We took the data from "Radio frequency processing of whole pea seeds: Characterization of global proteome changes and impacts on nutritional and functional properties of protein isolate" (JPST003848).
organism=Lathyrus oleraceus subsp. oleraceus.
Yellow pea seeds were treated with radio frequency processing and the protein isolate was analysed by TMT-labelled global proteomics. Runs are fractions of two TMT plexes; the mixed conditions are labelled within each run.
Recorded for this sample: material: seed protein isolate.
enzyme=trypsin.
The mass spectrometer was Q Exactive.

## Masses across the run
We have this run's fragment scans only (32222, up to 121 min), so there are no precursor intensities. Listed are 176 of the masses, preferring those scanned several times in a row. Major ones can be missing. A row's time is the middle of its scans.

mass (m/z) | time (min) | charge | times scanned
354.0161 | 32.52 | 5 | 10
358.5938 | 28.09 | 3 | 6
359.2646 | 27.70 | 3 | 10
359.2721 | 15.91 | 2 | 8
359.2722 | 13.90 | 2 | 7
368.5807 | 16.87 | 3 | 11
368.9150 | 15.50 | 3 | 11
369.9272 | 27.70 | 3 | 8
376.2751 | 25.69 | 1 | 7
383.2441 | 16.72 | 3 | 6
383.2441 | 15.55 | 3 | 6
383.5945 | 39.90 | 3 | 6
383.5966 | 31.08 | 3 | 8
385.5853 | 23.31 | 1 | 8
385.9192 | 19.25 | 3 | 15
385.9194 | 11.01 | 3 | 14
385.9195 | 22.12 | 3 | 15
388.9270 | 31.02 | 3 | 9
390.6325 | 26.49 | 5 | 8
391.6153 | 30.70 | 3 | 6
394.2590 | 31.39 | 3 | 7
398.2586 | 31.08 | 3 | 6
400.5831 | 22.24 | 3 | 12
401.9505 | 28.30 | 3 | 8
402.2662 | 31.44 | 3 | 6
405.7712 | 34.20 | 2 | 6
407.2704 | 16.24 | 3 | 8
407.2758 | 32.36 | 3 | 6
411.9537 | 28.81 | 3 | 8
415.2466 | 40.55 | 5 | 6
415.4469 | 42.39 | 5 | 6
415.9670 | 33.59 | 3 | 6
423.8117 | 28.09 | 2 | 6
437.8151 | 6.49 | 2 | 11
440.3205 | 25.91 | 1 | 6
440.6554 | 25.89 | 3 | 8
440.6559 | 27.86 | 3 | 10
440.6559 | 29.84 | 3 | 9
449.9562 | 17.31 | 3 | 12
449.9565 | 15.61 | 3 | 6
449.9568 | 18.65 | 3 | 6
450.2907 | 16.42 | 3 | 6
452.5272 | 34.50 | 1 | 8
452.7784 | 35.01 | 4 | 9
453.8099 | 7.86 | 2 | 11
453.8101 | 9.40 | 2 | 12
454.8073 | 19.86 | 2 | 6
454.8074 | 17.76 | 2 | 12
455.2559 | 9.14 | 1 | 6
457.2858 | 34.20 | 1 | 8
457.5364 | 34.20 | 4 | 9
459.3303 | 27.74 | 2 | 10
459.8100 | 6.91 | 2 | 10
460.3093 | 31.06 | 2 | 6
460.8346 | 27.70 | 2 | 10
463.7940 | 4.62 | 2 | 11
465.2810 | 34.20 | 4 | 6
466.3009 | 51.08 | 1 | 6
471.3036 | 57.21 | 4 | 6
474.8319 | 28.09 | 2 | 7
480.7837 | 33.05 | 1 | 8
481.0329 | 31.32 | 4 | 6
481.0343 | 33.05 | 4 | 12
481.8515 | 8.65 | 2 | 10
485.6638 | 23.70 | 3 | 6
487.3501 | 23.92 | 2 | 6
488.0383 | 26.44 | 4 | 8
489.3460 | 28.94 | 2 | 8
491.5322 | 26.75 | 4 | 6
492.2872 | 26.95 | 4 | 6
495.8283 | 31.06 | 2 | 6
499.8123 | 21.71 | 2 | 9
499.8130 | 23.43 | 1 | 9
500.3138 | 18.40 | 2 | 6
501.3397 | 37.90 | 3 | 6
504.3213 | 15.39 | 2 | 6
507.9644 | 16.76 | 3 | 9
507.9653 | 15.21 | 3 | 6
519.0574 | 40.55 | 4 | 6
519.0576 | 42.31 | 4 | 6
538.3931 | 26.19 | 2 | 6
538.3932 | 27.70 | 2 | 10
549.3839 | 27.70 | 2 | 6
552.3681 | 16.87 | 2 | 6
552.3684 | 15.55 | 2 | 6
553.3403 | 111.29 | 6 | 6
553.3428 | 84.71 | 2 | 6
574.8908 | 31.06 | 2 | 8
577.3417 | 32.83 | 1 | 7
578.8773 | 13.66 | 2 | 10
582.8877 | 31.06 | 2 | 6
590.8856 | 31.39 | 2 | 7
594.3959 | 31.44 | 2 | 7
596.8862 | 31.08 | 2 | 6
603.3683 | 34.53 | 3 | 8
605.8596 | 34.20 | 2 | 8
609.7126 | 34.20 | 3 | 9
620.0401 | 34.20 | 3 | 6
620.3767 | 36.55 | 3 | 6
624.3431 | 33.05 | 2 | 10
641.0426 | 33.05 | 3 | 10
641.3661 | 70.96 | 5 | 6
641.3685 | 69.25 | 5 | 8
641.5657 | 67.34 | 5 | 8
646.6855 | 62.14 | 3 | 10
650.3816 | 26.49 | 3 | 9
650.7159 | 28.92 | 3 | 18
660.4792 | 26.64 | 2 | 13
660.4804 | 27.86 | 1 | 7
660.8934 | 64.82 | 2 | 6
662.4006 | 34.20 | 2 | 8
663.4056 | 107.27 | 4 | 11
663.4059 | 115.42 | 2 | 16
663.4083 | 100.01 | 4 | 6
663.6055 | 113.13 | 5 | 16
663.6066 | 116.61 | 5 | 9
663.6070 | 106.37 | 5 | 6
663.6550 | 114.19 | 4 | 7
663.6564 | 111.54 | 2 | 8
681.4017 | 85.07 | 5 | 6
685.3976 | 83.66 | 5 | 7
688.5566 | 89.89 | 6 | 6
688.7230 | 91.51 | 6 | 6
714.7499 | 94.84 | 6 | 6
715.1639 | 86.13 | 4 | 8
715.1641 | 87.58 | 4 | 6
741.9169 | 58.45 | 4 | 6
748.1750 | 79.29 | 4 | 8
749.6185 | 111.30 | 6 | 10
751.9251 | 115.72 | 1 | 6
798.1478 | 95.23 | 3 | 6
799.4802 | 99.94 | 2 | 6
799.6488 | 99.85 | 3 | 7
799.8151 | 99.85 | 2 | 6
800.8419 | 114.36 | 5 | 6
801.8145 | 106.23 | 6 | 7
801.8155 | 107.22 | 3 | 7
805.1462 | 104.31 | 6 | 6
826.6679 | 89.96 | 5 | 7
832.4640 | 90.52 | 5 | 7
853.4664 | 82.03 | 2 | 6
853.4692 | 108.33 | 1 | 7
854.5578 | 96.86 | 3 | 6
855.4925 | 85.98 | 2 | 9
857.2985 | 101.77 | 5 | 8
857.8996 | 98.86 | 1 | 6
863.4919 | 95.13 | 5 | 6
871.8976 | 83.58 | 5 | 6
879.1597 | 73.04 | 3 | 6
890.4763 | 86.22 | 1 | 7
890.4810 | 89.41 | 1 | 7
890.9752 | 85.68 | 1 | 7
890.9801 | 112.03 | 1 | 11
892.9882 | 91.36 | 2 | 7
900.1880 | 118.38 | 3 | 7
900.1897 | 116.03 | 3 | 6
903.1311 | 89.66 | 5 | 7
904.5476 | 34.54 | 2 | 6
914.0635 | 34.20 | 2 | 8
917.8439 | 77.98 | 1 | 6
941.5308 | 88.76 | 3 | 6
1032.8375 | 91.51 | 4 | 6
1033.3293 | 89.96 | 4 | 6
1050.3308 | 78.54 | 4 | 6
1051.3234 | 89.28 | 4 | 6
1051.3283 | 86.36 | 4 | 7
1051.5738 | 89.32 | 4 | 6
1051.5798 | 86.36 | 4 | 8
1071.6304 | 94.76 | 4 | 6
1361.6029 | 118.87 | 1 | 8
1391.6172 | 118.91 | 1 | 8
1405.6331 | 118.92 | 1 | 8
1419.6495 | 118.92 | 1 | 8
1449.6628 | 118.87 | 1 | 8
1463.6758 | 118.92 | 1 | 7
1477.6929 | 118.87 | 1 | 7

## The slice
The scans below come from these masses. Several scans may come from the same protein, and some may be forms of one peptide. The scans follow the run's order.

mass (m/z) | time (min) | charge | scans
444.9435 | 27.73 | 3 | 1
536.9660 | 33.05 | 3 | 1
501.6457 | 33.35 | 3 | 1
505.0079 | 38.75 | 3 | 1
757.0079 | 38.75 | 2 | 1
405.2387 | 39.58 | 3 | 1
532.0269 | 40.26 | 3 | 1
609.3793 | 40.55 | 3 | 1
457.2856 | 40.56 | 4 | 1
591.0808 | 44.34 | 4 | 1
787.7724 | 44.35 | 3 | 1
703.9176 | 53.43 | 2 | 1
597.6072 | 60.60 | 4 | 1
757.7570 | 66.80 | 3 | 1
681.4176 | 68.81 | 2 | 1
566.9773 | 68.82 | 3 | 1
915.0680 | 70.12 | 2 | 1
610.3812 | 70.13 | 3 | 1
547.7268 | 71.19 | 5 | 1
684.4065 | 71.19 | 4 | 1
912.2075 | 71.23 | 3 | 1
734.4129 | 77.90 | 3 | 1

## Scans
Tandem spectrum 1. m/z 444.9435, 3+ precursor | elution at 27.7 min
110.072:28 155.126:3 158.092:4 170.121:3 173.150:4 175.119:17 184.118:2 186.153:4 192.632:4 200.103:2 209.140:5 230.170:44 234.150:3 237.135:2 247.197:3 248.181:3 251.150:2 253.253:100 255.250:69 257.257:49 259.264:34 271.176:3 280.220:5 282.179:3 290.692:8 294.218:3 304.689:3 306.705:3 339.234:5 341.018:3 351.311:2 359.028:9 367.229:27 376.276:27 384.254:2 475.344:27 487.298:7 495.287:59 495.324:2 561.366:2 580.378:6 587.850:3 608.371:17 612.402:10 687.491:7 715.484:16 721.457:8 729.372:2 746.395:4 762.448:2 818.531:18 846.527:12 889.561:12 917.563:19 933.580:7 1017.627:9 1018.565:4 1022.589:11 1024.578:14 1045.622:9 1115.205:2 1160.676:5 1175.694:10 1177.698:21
Identified fragments: whole tag = 230.170 | b4 = 917.563 | a3 = 818.531 | y1 = 175.119 | b2 = 715.484 | b3 = 846.527 | a5 = 1017.627 | b5 = 1045.622 | a2 = 687.491 | y4 = 487.298 | y1-NH3 = 158.092 | y6 = 746.395 | b1(2+) = 294.218 | y2-NH3 = 271.176 | y6-NH3 = 729.372
Candidate: (+229.16)-K(+229.16)QMAQIR - 90%

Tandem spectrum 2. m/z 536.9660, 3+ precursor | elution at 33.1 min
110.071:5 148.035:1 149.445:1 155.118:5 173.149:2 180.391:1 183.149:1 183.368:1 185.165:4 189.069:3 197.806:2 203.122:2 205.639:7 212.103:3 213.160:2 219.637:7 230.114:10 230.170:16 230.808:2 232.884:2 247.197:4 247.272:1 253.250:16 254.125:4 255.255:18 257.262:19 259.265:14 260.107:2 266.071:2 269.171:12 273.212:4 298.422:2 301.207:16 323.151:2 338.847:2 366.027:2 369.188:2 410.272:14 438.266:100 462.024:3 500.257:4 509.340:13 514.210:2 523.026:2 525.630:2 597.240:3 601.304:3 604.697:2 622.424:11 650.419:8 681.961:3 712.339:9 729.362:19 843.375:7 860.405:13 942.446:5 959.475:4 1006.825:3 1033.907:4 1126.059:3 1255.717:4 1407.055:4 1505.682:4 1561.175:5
Identified fragments: b2 = 438.266 | y7 = 729.362 | b1 = 301.207 | whole tag = 230.170 | a2 = 410.272 | y8 = 860.405 | a3 = 509.340 | b3(2+) = 269.171 | a4 = 622.424 | y2 = 230.114 | y7-NH3 = 712.339 | b4 = 650.419 | b2(2+) = 219.637 | y8-NH3 = 843.375 | immonium H = 110.071 | y9-NH3 = 942.446 | a1 = 273.212 | y4 = 500.257 | internal VI-CO = 185.165 | y9 = 959.475 | y5 = 601.304 | y2-H2O = 212.103 | internal MG = 189.069 | internal MGA = 260.107 | y3-NH3 = 369.188 | internal VI = 213.160
Candidate: (+229.16)-AHVIVMGATNRPN - 99%

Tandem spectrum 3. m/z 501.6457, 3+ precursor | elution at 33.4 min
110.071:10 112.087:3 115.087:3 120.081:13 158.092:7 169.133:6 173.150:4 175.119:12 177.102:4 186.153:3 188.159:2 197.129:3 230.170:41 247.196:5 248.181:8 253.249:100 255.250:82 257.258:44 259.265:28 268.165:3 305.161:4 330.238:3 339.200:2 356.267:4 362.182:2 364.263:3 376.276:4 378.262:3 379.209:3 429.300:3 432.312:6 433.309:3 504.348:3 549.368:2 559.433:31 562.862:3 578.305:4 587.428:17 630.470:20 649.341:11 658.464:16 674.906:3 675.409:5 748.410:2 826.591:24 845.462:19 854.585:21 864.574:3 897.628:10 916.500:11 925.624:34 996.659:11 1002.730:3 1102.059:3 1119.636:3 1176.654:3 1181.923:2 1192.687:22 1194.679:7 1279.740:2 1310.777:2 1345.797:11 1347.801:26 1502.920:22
Identified fragments: whole tag = 230.170 | b5 = 925.624 | a1 = 559.433 | a4 = 826.591 | precursor = 1502.920 | b4 = 854.585 | a2 = 630.470 | y8 = 845.462 | b1 = 587.428 | b2 = 658.464 | immonium F = 120.081 | y1 = 175.119 | y9 = 916.500 | b6 = 996.659 | y6 = 649.341 | a5 = 897.628 | y1-NH3 = 158.092 | y2-NH3 = 305.161 | y5 = 578.305 | b7(2+) = 562.862 | internal APV = 268.165 | b3(2+) = 378.262 | immonium R-NH3 = 112.087 | y3 = 379.209 | y7 = 748.410 | y3-NH3 = 362.182 | internal APVA = 339.200
Candidate: (+229.16)-K(+229.16)APVAAQGFR - 99%

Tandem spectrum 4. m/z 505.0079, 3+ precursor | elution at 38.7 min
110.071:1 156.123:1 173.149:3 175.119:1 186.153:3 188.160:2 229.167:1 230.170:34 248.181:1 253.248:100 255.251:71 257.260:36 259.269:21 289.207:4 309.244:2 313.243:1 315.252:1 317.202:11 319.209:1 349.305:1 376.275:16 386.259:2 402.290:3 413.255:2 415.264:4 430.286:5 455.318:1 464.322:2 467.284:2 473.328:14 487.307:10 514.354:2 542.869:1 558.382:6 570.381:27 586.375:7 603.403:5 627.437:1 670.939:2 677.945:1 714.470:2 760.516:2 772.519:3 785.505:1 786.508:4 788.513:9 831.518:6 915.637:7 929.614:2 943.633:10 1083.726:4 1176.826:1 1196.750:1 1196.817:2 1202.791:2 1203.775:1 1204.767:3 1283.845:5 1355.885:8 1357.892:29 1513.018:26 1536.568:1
Identified fragments: whole tag = 230.170 | y3 = 570.381 | y1 = 376.275 | y2 = 473.328 | b1 = 317.202 | b5 = 943.633 | b3 = 487.307 | a5 = 915.637 | b4 = 586.375 | a4 = 558.382 | b2 = 430.286 | y6 = 1083.726 | a1 = 289.207 | a2 = 402.290 | y7 = 1196.817 | internal GVK(+229.16) = 514.354 | y4(2+) = 464.322 | y2-H2O = 455.318 | internal IGVK(+229.16) = 627.437
Candidate: (+229.16)-SIGVK(+229.16)PPK(+229.16) - 99%

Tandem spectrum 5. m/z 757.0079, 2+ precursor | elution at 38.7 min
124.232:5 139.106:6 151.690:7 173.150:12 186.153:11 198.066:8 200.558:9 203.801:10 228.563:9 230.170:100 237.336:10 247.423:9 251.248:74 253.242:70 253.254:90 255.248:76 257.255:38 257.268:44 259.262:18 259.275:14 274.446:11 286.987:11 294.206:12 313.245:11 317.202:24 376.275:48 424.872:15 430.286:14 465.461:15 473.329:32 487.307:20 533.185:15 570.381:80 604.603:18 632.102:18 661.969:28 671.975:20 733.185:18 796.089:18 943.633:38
Same neutral mass as scan 4, in a different charge state and at about the same time. Recurring here: scan 4's b1, b2, b3, b5, y1, y2 and y3.
Identified fragments: whole tag = 230.170 | y3 = 570.381 | y1 = 376.275 | b5 = 943.633 | y2 = 473.329 | b1 = 317.202 | b3 = 487.307 | b2 = 430.286
Candidate: (+229.16)-SIGVK(+229.16)PPK(+229.16) - 99%

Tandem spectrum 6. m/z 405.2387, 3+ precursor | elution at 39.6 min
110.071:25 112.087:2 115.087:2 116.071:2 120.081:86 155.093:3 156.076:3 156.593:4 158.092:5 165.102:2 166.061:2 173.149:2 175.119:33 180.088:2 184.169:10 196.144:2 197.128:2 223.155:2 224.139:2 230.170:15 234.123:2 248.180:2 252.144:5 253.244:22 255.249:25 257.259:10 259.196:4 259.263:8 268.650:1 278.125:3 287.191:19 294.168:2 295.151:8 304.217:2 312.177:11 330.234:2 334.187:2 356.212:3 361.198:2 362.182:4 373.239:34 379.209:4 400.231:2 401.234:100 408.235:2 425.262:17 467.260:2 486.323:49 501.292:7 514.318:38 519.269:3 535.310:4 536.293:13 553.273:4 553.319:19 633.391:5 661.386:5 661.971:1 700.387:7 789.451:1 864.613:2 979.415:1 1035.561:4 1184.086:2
Identified fragments: b2 = 401.234 | immonium F = 120.081 | a3 = 486.323 | b3 = 514.318 | a2 = 373.239 | y1 = 175.119 | immonium H = 110.071 | y4 = 553.319 | b1 = 287.191 | y3 = 425.262 | whole tag = 230.170 | y4-NH3 = 536.293 | y2 = 312.177 | y2-NH3 = 295.151 | y5 = 700.387 | y1-NH3 = 158.092 | b4 = 661.386 | a4 = 633.391 | a1 = 259.196 | y2(2+) = 156.593 | internal QLH = 379.209 | y4-H2O = 535.310 | y3-NH3 = 408.235 | y2-H2O = 294.168 | immonium R-NH3 = 112.087 | y4-NH3(2+) = 268.650 | b5 = 789.451
Candidate: (+229.16)-GNLFQLHR - 99%

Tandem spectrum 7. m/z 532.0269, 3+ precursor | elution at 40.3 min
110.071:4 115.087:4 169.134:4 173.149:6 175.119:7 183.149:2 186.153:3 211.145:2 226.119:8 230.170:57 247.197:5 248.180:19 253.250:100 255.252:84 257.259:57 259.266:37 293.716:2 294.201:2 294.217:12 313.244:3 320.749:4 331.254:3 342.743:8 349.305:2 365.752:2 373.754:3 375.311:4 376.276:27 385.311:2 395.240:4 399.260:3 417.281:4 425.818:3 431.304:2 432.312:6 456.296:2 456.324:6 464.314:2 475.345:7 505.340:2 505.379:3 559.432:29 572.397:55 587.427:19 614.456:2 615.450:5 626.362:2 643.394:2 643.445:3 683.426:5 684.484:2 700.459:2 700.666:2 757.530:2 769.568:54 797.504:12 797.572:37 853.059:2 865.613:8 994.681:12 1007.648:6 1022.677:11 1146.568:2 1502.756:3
Identified fragments: whole tag = 230.170 | y3 = 572.397 | a3 = 769.568 | b3 = 797.572 | a1 = 559.432 | y1 = 376.276 | b1 = 587.427 | y5 = 797.504 | b1(2+) = 294.217 | a5 = 994.681 | b5 = 1022.677 | b2(2+) = 342.743 | y2 = 475.345 | y7 = 1007.648 | y4-NH3 = 683.426 | y5(2+) = 399.260 | b2 = 684.484 | y4 = 700.459
Candidate: (+229.16)-K(+229.16)PLPQPVK(+229.16) - 99%

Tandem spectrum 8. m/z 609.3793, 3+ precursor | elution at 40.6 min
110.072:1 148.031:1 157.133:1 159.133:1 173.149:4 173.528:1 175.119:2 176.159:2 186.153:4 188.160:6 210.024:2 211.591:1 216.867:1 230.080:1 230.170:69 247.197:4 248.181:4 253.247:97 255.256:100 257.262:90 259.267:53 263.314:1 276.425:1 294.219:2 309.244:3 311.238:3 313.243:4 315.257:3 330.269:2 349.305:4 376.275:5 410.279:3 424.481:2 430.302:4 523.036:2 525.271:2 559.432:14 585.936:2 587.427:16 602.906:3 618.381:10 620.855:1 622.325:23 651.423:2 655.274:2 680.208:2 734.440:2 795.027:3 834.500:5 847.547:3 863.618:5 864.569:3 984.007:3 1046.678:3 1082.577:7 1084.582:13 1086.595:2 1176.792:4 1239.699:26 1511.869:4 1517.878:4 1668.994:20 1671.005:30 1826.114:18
Identified fragments: whole tag = 230.170 | y6 = 1239.699 | y3 = 622.325 | precursor = 1826.114 | b1 = 587.427 | a1 = 559.432 | y1 = 376.275 | b4(2+) = 602.906 | b3 = 847.547 | y2 = 525.271 | b5(2+) = 651.423 | b1(2+) = 294.219
Candidate: [+229.1629]-K[+229.1629]PYK[+229.1629]PC[+45.9877]K[+229.1629] - 90%

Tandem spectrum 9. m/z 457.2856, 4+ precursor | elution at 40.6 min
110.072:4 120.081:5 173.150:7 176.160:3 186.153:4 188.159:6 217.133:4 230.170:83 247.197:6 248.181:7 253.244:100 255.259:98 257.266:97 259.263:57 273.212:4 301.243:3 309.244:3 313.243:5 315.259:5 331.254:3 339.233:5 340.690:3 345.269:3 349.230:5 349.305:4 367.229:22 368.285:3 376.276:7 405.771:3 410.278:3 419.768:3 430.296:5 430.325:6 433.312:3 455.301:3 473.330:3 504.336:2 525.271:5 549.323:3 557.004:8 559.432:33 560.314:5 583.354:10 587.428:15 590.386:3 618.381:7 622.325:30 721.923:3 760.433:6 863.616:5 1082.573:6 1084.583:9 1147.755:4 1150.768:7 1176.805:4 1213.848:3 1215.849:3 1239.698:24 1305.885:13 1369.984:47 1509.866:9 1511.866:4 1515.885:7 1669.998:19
The same neutral mass as scan 8, in a different charge state and at about the same time. The peaks in common include scan 8's b1, y1, y2, y3 and y6.
Identified fragments: whole tag = 230.170 | a1 = 559.432 | y3 = 622.325 | y6 = 1239.698 | b1 = 587.428 | y1 = 376.276 | y2 = 525.271
Candidate: [+229.1629]-K[+229.1629]PYK[+229.1629]PC[+45.9877]K[+229.1629] - 90%

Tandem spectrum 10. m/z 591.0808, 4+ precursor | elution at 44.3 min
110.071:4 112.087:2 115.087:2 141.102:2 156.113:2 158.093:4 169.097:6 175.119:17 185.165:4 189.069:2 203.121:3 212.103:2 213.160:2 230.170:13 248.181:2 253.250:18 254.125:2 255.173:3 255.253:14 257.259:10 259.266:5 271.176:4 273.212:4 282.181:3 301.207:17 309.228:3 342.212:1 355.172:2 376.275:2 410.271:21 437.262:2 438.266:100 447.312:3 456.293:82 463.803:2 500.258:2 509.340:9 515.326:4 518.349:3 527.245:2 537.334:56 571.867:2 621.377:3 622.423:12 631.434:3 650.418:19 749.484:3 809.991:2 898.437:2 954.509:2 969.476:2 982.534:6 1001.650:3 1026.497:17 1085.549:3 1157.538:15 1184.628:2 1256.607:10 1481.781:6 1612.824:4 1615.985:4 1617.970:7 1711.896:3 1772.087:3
Relative to scan 2, this peptide measures about 752.42 Da heavier. Shared peaks include scan 2's b1, b2 and b4. Moved by the same mass: that scan's y2 to 982.534 (y9 here), y7 to 1481.781 (y14 here), y8 to 1612.824 (y15 here), y9 to 1711.896 (y16 here).
Identified fragments: b2 = 438.266 | y4 = 456.293 | b3 = 537.334 | a2 = 410.271 | b4 = 650.418 | b1 = 301.207 | y1 = 175.119 | whole tag = 230.170 | a4 = 622.423 | a3 = 509.340 | internal PA = 169.097 | y9 = 982.534 | y14 = 1481.781 | y1-NH3 = 158.093 | a1 = 273.212 | internal VI-CO = 185.165 | immonium H = 110.071 | y15 = 1612.824 | y2-NH3 = 271.176 | b5 = 749.484 | y16 = 1711.896 | internal PAL = 282.181 | internal PN = 212.103 | internal PA-CO = 141.102 | internal PNSID = 527.245 | immonium R-NH3 = 112.087 | internal MG = 189.069 | internal VI = 213.160 | y3-NH3 = 342.212
Candidate: (+229.16)-AHVIVMGATNRPNSIDPALR - 90%

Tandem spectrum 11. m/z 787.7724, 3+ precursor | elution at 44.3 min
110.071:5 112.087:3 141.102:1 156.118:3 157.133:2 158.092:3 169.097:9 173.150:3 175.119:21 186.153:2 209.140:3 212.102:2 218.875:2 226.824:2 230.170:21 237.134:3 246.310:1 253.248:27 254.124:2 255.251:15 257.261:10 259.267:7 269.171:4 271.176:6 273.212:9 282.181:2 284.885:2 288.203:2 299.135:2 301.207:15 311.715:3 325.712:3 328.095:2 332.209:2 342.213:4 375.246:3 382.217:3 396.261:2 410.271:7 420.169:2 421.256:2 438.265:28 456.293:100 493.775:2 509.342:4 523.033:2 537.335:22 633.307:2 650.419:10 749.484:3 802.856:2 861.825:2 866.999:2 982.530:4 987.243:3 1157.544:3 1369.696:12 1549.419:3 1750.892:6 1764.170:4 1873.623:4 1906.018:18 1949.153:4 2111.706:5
Same neutral mass as scan 10, at another charge and at about the same time. The peaks in common include that scan's b1, b2, b3, b4, b5, y1, y4 and y9.
Identified fragments: y4 = 456.293 | b2 = 438.265 | b3 = 537.335 | y1 = 175.119 | whole tag = 230.170 | b16 = 1906.018 | b1 = 301.207 | b4 = 650.419 | a1 = 273.212 | internal PA = 169.097 | a2 = 410.271 | y2-NH3 = 271.176 | immonium H = 110.071 | a3 = 509.342 | y3-NH3 = 342.213 | y9 = 982.530 | b3(2+) = 269.171 | internal HV-CO = 209.140 | b5 = 749.484 | y1-NH3 = 158.092 | immonium R-NH3 = 112.087 | internal HV = 237.134 | b5(2+) = 375.246 | b4(2+) = 325.712 | y2 = 288.203 | internal PAL = 282.181 | internal PN = 212.102 | internal PNS = 299.135 | internal PA-CO = 141.102
Candidate: (+229.16)-AHVIVMGATNRPNSIDPALR - 90%

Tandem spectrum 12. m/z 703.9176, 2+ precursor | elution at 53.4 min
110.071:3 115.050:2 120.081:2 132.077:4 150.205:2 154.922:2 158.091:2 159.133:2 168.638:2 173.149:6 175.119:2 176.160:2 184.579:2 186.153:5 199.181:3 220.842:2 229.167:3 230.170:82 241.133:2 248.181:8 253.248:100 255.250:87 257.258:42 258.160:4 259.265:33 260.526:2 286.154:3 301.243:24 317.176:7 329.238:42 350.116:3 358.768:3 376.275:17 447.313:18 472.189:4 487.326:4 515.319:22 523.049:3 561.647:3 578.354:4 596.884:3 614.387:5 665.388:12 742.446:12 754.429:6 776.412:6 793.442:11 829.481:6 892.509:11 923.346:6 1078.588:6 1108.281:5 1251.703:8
Identified fragments: whole tag = 230.170 | b1 = 329.238 | a1 = 301.243 | b2 = 515.319 | y2 = 447.313 | y1 = 376.275 | y4 = 665.388 | b4 = 742.446 | y6 = 892.509 | y5 = 793.442 | b5 = 829.481 | y5-NH3 = 776.412 | y7 = 1078.588 | b3 = 614.387 | a2 = 487.326 | y3 = 578.354
Candidate: (+229.16)-VWVQSMAK(+229.16) - 99%

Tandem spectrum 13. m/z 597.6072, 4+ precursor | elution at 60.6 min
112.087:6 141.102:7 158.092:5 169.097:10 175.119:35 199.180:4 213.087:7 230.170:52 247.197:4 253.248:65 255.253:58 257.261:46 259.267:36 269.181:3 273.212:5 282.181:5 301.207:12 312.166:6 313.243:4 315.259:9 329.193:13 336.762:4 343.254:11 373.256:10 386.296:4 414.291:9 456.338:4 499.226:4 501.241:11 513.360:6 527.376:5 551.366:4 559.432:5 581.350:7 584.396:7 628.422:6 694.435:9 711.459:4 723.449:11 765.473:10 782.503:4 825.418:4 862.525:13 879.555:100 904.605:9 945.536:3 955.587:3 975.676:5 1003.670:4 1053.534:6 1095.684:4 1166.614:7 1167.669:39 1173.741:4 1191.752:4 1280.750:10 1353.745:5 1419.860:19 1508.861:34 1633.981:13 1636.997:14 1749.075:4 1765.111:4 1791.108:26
Identified fragments: y8 = 879.555 | whole tag = 230.170 | b9 = 1167.669 | y1 = 175.119 | b12 = 1508.861 | y8-NH3 = 862.525 | y3 = 329.193 | b1 = 343.254 | y7-NH3 = 765.473 | b10 = 1280.750 | a1 = 315.259 | y6-NH3 = 694.435 | b4 = 584.396 | y5-NH3 = 581.350 | immonium R-NH3 = 112.087 | y3-NH3 = 312.166 | b3 = 513.360 | y1-NH3 = 158.092 | internal PAL = 282.181 | y6 = 711.459 | y7 = 782.503 | b2 = 456.338 | internal PALLR = 551.366 | b7 = 955.587
Candidate: (+229.16)-IIGATNRPDIIDPALLRPGR - 99%

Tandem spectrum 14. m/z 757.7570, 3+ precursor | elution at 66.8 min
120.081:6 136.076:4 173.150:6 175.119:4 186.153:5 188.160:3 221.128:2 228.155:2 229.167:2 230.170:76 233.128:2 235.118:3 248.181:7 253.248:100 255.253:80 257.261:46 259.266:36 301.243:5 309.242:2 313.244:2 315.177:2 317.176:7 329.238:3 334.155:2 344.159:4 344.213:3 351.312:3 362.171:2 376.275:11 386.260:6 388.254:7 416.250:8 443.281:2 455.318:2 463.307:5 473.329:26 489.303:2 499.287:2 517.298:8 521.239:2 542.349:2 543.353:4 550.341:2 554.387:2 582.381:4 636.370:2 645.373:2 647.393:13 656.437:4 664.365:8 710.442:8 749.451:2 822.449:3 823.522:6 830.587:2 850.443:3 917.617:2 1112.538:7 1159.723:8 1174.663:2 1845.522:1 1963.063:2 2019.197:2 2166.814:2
Identified fragments: whole tag = 230.170 | y2 = 473.329 | y1 = 376.275 | b3 = 664.365 | b2 = 517.298 | b1 = 416.250 | y6 = 1159.723 | a1 = 388.254 | b6 = 1112.538 | immonium F = 120.081 | a4 = 822.449 | b4 = 850.443 | a3 = 636.370 | y3 = 830.587 | y2-H2O = 455.318 | y4 = 917.617 | b2-H2O = 499.287 | a2 = 489.303
Candidate: (+229.16)-WTFWFDNQSK(+229.16)PK(+229.16) - 99%

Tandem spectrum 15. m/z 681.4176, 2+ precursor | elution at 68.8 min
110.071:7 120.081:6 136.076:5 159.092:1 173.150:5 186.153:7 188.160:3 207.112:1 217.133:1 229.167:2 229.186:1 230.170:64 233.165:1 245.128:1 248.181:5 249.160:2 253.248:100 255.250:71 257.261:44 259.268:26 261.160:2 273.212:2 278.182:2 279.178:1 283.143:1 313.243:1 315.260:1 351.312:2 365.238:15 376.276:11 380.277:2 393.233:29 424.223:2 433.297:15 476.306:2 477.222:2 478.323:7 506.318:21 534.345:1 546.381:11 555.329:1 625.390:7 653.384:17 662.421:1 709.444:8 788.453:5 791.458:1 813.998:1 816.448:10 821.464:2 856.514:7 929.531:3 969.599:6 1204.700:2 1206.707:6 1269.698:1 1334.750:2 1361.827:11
Identified fragments: whole tag = 230.170 | b1 = 393.233 | b2 = 506.318 | b3 = 653.384 | a1 = 365.238 | y2 = 433.297 | y3 = 546.381 | precursor = 1361.827 | y1 = 376.276 | b4 = 816.448 | y4 = 709.444 | y5 = 856.514 | a3 = 625.390 | a2 = 478.323 | y6 = 969.599 | immonium F = 120.081 | immonium Y = 136.076 | a4 = 788.453 | b5 = 929.531 | internal LFY = 424.223
Candidate: (+229.16)-YLFYLGK(+229.16) - 99%

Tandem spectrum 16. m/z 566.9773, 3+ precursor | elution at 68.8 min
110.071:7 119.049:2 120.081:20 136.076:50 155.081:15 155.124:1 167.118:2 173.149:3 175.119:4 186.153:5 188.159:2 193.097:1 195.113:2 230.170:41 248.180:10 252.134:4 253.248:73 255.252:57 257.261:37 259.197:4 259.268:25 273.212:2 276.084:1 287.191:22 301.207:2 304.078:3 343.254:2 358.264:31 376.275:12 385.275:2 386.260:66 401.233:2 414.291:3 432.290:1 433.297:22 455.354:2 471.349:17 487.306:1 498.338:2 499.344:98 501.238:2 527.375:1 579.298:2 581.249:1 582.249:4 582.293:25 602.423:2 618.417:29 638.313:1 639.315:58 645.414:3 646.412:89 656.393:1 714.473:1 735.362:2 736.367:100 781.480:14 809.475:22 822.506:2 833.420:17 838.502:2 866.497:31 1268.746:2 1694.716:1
Identified fragments: y5 = 736.367 | b3 = 499.344 | b4 = 646.412 | b2 = 386.260 | y4 = 639.315 | immonium Y = 136.076 | whole tag = 230.170 | b6 = 866.497 | a2 = 358.264 | a4 = 618.417 | y3 = 582.293 | y2 = 433.297 | b5 = 809.475 | b1 = 287.191 | immonium F = 120.081 | a3 = 471.349 | y6 = 833.420 | internal GP = 155.081 | a5 = 781.480 | y1 = 376.275 | internal GPP = 252.134 | a1 = 259.197 | internal PGC[+45.9877] = 304.078 | a6 = 838.502 | internal PP = 195.113 | internal PP-CO = 167.118
Candidate: [+229.1629]-GVLFYGPPGC[+45.9877]GK[+229.1629] - 90%

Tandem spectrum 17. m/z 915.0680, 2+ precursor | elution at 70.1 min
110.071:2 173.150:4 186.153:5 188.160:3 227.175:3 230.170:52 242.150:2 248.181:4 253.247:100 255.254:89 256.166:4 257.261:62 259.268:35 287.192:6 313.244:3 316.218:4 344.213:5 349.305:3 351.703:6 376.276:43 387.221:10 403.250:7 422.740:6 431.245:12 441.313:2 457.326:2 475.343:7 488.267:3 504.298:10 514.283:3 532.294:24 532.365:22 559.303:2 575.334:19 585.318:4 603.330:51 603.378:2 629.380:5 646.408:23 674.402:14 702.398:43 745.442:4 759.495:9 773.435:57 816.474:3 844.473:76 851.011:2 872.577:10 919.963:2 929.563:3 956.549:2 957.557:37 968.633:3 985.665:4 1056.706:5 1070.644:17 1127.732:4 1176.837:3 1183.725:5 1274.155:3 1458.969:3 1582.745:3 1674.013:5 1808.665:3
Identified fragments: b8 = 844.473 | b7 = 773.435 | whole tag = 230.170 | b5 = 603.330 | y1 = 376.276 | b6 = 702.398 | b9 = 957.557 | b4 = 532.294 | y4 = 646.408 | y3 = 532.365 | a5 = 575.334 | b10 = 1070.644 | a6 = 674.402 | b3 = 431.245 | y6 = 872.577 | a4 = 504.298 | y5 = 759.495 | a3 = 403.250 | y2 = 475.343 | b1 = 287.192 | y4-NH3 = 629.380 | b11 = 1183.725 | b2 = 344.213 | y8 = 1056.706 | y7 = 985.665 | b5-H2O = 585.318 | internal AAI = 256.166 | a7 = 745.442 | a2 = 316.218 | y9 = 1127.732 | b4-H2O = 514.283 | y7-NH3 = 968.633 | a8 = 816.474 | a9 = 929.563 | internal IL = 227.175 | internal AVA = 242.150
Candidate: (+229.16)-GGSTAVAAILINGVK(+229.16) - 99%

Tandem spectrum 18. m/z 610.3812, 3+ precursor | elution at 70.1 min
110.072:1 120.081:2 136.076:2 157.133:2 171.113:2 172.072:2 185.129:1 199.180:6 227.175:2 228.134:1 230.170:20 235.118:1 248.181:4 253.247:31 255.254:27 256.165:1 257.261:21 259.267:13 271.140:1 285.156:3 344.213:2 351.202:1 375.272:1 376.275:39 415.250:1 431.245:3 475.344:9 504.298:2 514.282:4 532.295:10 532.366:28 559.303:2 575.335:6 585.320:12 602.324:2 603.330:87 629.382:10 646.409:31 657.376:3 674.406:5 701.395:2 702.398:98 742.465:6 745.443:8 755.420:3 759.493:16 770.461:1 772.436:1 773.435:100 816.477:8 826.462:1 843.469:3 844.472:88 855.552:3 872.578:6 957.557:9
The same neutral mass as scan 17, at another charge and at about the same time. Recurring here: scan 17's b8, b9, y1, y2, y3, y4, y5 and y6.
Identified fragments: b7 = 773.435 | b6 = 702.398 | b8 = 844.472 | b5 = 603.330 | y1 = 376.275 | y4 = 646.409 | y3 = 532.366 | whole tag = 230.170 | y5 = 759.493 | b5-H2O = 585.320 | b4 = 532.295 | y4-NH3 = 629.382 | y2 = 475.344 | b9 = 957.557 | a8 = 816.477 | a7 = 745.443 | y6 = 872.578 | a5 = 575.335 | y5-NH3 = 742.465 | internal IL-CO = 199.180 | a6 = 674.406 | b4-H2O = 514.282 | y6-NH3 = 855.552 | b3 = 431.245 | internal ING = 285.156 | b7-H2O = 755.420 | internal NG = 172.072 | internal IL = 227.175 | internal AI-CO = 157.133 | b2 = 344.213 | a4 = 504.298 | internal AV = 171.113 | internal NGV = 271.140 | b8-H2O = 826.462 | internal AI = 185.129 | internal AAI = 256.165 | internal IN = 228.134
Candidate: (+229.16)-GGSTAVAAILINGVK(+229.16) - 99%

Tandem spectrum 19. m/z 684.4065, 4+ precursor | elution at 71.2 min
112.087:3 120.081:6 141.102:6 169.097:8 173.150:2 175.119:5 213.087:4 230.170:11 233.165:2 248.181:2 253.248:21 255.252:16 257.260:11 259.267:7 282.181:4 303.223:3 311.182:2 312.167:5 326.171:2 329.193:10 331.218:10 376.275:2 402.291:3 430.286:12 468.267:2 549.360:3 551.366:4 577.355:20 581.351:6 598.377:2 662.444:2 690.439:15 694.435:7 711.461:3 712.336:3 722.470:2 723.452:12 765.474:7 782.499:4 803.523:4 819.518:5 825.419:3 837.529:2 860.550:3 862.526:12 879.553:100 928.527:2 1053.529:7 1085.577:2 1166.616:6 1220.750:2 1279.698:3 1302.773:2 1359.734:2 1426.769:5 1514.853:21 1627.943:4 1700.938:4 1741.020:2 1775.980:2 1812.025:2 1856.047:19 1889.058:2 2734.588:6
Compared with scan 13, this peptide measures about 347.20 Da heavier. The peaks in common include scan 13's y1, y3, y6, y7 and y8. Shifted by that mass: that scan's b1 to 690.439 (b4 here), b2 to 803.523 (b5 here), b3 to 860.550 (b6 here), b7 to 1302.773 (b10 here), b9 to 1514.853 (b12 here).
Identified fragments: y8 = 879.553 | b12 = 1514.853 | b3 = 577.355 | b15 = 1856.047 | b4 = 690.439 | y8-NH3 = 862.526 | b2 = 430.286 | whole tag = 230.170 | b1 = 331.218 | y3 = 329.193 | internal PA = 169.097 | y7-NH3 = 765.474 | y6-NH3 = 694.435 | precursor = 2734.588 | internal PA-CO = 141.102 | immonium F = 120.081 | y5-NH3 = 581.351 | y1 = 175.119 | y3-NH3 = 312.167 | internal PAL = 282.181 | internal PD = 213.087 | b5 = 803.523 | b13 = 1627.943 | internal PALLR = 551.366 | y7 = 782.499 | y6 = 711.461 | a1 = 303.223 | b6 = 860.550 | a3 = 549.360 | a2 = 402.291 | immonium R-NH3 = 112.087 | b14 = 1741.020 | b10 = 1302.773 | y5 = 598.377 | a4 = 662.444 | y3-H2O = 311.182 | y11 = 1220.750 | b15(2+) = 928.527 | internal PDI = 326.171 | y4-NH3 = 468.267
Candidate: (+229.16)-TVFIIGATNRPDIIDPALLRPGR - 99%

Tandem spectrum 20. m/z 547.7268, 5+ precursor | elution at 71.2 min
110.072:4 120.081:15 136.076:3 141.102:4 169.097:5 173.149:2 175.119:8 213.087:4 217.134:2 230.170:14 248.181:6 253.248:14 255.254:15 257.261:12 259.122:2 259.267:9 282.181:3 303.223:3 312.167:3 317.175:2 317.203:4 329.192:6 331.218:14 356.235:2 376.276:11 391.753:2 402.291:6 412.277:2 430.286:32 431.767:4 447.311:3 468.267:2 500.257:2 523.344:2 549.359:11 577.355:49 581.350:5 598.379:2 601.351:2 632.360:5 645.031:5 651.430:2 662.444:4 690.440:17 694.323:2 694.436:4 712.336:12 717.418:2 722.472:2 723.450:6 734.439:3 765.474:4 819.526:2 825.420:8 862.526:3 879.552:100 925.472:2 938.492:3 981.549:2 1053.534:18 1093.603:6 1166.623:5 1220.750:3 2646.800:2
The same neutral mass as scan 19, in a different charge state and at about the same time. Shared peaks include that scan's b2, b3, b4, y1, y3, y5, y8 and y11.
Identified fragments: y8 = 879.552 | b3 = 577.355 | b2 = 430.286 | b4 = 690.440 | immonium F = 120.081 | whole tag = 230.170 | b1 = 331.218 | a3 = 549.359 | y1 = 175.119 | y3 = 329.192 | a2 = 402.291 | internal PA = 169.097 | y5-NH3 = 581.350 | y7-NH3 = 765.474 | internal PA-CO = 141.102 | a4 = 662.444 | y6-NH3 = 694.436 | internal PD = 213.087 | y8-NH3(2+) = 431.767 | y11 = 1220.750 | a1 = 303.223 | internal PAL = 282.181 | y8-NH3 = 862.526 | y3-NH3 = 312.167 | b2-H2O = 412.277 | y6(2+) = 356.235 | y5 = 598.379 | y7(2+) = 391.753 | y4-NH3 = 468.267
Candidate: (+229.16)-TVFIIGATNRPDIIDPALLRPGR - 99%

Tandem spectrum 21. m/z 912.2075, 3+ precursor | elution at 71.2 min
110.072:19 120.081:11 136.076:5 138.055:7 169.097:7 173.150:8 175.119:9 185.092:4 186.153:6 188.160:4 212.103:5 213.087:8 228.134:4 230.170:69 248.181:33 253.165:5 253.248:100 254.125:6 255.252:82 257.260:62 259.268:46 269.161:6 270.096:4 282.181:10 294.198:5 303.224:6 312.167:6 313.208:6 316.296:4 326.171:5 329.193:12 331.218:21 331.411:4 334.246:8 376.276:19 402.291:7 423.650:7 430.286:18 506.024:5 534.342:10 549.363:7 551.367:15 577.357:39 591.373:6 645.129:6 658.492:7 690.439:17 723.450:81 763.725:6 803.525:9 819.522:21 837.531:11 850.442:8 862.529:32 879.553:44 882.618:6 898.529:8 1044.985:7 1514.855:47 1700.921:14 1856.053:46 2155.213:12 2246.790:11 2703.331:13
Same neutral mass as scan 20, at another charge and at about the same time. Shared peaks include that scan's b1, b2, b3, b4, y1, y3 and y8.
Identified fragments: whole tag = 230.170 | b12 = 1514.855 | b15 = 1856.053 | y8 = 879.553 | b3 = 577.357 | y8-NH3 = 862.529 | b1 = 331.218 | b2 = 430.286 | b4 = 690.439 | internal PALLR = 551.367 | y3 = 329.193 | immonium F = 120.081 | internal PAL = 282.181 | y1 = 175.119 | b5 = 803.525 | a2 = 402.291 | a3 = 549.363 | a1 = 303.224 | y3-NH3 = 312.167 | internal PDI = 326.171
Candidate: (+229.16)-TVFIIGATNRPDIIDPALLRPGR - 90%

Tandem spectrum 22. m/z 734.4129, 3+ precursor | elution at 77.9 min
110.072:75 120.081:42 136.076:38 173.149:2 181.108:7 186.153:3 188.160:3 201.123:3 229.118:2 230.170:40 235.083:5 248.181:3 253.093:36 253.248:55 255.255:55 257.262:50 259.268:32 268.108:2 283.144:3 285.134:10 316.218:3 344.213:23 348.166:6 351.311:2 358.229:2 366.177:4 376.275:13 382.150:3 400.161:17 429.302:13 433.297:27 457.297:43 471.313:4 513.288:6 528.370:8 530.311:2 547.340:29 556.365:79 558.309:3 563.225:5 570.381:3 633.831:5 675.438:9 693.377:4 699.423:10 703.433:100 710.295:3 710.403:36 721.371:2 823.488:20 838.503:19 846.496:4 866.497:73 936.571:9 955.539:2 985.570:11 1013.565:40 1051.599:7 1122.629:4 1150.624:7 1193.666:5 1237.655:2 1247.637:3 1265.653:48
Identified fragments: b4 = 703.433 | b3 = 556.365 | immonium H = 110.072 | b5 = 866.497 | b8 = 1265.653 | b2 = 457.297 | immonium F = 120.081 | b6 = 1013.565 | whole tag = 230.170 | immonium Y = 136.076 | internal HD = 253.093 | y4 = 710.403 | y3 = 547.340 | y2 = 433.297 | b1 = 344.213 | y5 = 823.488 | a5 = 838.503 | internal FHD = 400.161 | y1 = 376.275 | a2 = 429.302 | a6 = 985.570 | internal FH = 285.134 | a4 = 675.438 | y6 = 936.571 | a3 = 528.370 | y7 = 1051.599 | b7 = 1150.624 | internal YFHD = 563.225 | a7 = 1122.629 | internal HDI = 366.177 | y4-NH3 = 693.377 | a1 = 316.218 | internal DI-CO = 201.123 | b8-H2O = 1247.637 | y3-NH3 = 530.311 | internal DI = 229.118 | a8 = 1237.655
Candidate: (+229.16)-NLVFYFHDILYNGK(+229.16) - 99%

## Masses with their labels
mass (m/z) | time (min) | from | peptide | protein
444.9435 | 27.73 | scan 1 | (+229.16)-K(+229.16)QMAQIR | AAA ATPase cdc48 (A0A9D4XVS1)
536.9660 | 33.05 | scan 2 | (+229.16)-AHVIVMGATNRPN | AAA ATPase cdc48 (A0A9D4XVS1)
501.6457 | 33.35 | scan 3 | (+229.16)-K(+229.16)APVAAQGFR | PCI domain-containing protein (A0A9D4W097)
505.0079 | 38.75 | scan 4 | (+229.16)-SIGVK(+229.16)PPK(+229.16) | AAA ATPase cdc48 (A0A9D4XVS1)
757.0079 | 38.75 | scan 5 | (+229.16)-SIGVK(+229.16)PPK(+229.16) | AAA ATPase cdc48 (A0A9D4XVS1)
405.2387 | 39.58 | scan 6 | (+229.16)-GNLFQLHR | PCI domain-containing protein (A0A9D4W097)
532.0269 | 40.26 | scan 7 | (+229.16)-K(+229.16)PLPQPVK(+229.16) | Activator of Hsp90 ATPase AHSA1-like N-terminal domain-containing protein (A0A9D4XU02)
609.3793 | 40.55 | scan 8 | [+229.1629]-K[+229.1629]PYK[+229.1629]PC[+45.9877]K[+229.1629] | PI206
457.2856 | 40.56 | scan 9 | [+229.1629]-K[+229.1629]PYK[+229.1629]PC[+45.9877]K[+229.1629] | PI206
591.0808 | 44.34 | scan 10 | (+229.16)-AHVIVMGATNRPNSIDPALR | AAA ATPase cdc48 (A0A9D4XVS1)
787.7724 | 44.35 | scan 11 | (+229.16)-AHVIVMGATNRPNSIDPALR | AAA ATPase cdc48 (A0A9D4XVS1)
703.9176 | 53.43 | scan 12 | (+229.16)-VWVQSMAK(+229.16) | Activator of Hsp90 ATPase AHSA1-like N-terminal domain-containing protein (A0A9D4XU02)
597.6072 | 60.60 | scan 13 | (+229.16)-IIGATNRPDIIDPALLRPGR | AAA ATPase cdc48 (A0A9D4XVS1)
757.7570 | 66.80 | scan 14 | (+229.16)-WTFWFDNQSK(+229.16)PK(+229.16) | eIF4Eiso
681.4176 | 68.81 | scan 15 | (+229.16)-YLFYLGK(+229.16) | PCI domain-containing protein (A0A9D4W097)
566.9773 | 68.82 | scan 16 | [+229.1629]-GVLFYGPPGC[+45.9877]GK[+229.1629] | AAA ATPase cdc48 (A0A9D4XVS1)
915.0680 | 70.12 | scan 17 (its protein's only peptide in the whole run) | (+229.16)-GGSTAVAAILINGVK(+229.16) | protein-serine/threonine phosphatase (A0A9D4ZU94) (rests on one peptide)
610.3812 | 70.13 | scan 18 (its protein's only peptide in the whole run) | (+229.16)-GGSTAVAAILINGVK(+229.16) | protein-serine/threonine phosphatase (A0A9D4ZU94) (rests on one peptide)
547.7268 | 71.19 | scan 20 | (+229.16)-TVFIIGATNRPDIIDPALLRPGR | AAA ATPase cdc48 (A0A9D4XVS1)
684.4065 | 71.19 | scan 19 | (+229.16)-TVFIIGATNRPDIIDPALLRPGR | AAA ATPase cdc48 (A0A9D4XVS1)
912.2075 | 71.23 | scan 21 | (+229.16)-TVFIIGATNRPDIIDPALLRPGR | AAA ATPase cdc48 (A0A9D4XVS1)
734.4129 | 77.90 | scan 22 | (+229.16)-NLVFYFHDILYNGK(+229.16) | PI206

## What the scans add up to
- Scans 1, 2, 4, 5, 10, 11, 13, 16, 19, 20 and 21: 7 peptides of AAA ATPase cdc48 (KIW84_031612, A0A9D4XVS1). These scans cover residues 215-221, 236-243, 343-362, 517-528 and 620-642 of its 808 residues.
- Scans 3, 6 and 15: 3 peptides of PCI domain-containing protein (KIW84_060041, A0A9D4W097). These scans cover residues 185-192, 244-250 and 271-280 of its 491 residues.
- Scans 7 and 12: 2 peptides of Activator of Hsp90 ATPase AHSA1-like N-terminal domain-containing protein (KIW84_032320, A0A9D4XU02). These scans cover residues 158-165 and 177-184 of its 354 residues.
- Scans 8, 9 and 22: 2 peptides of Disease resistance response protein 206 (PI206, P13240). These scans cover residues 26-46 of its 184 residues.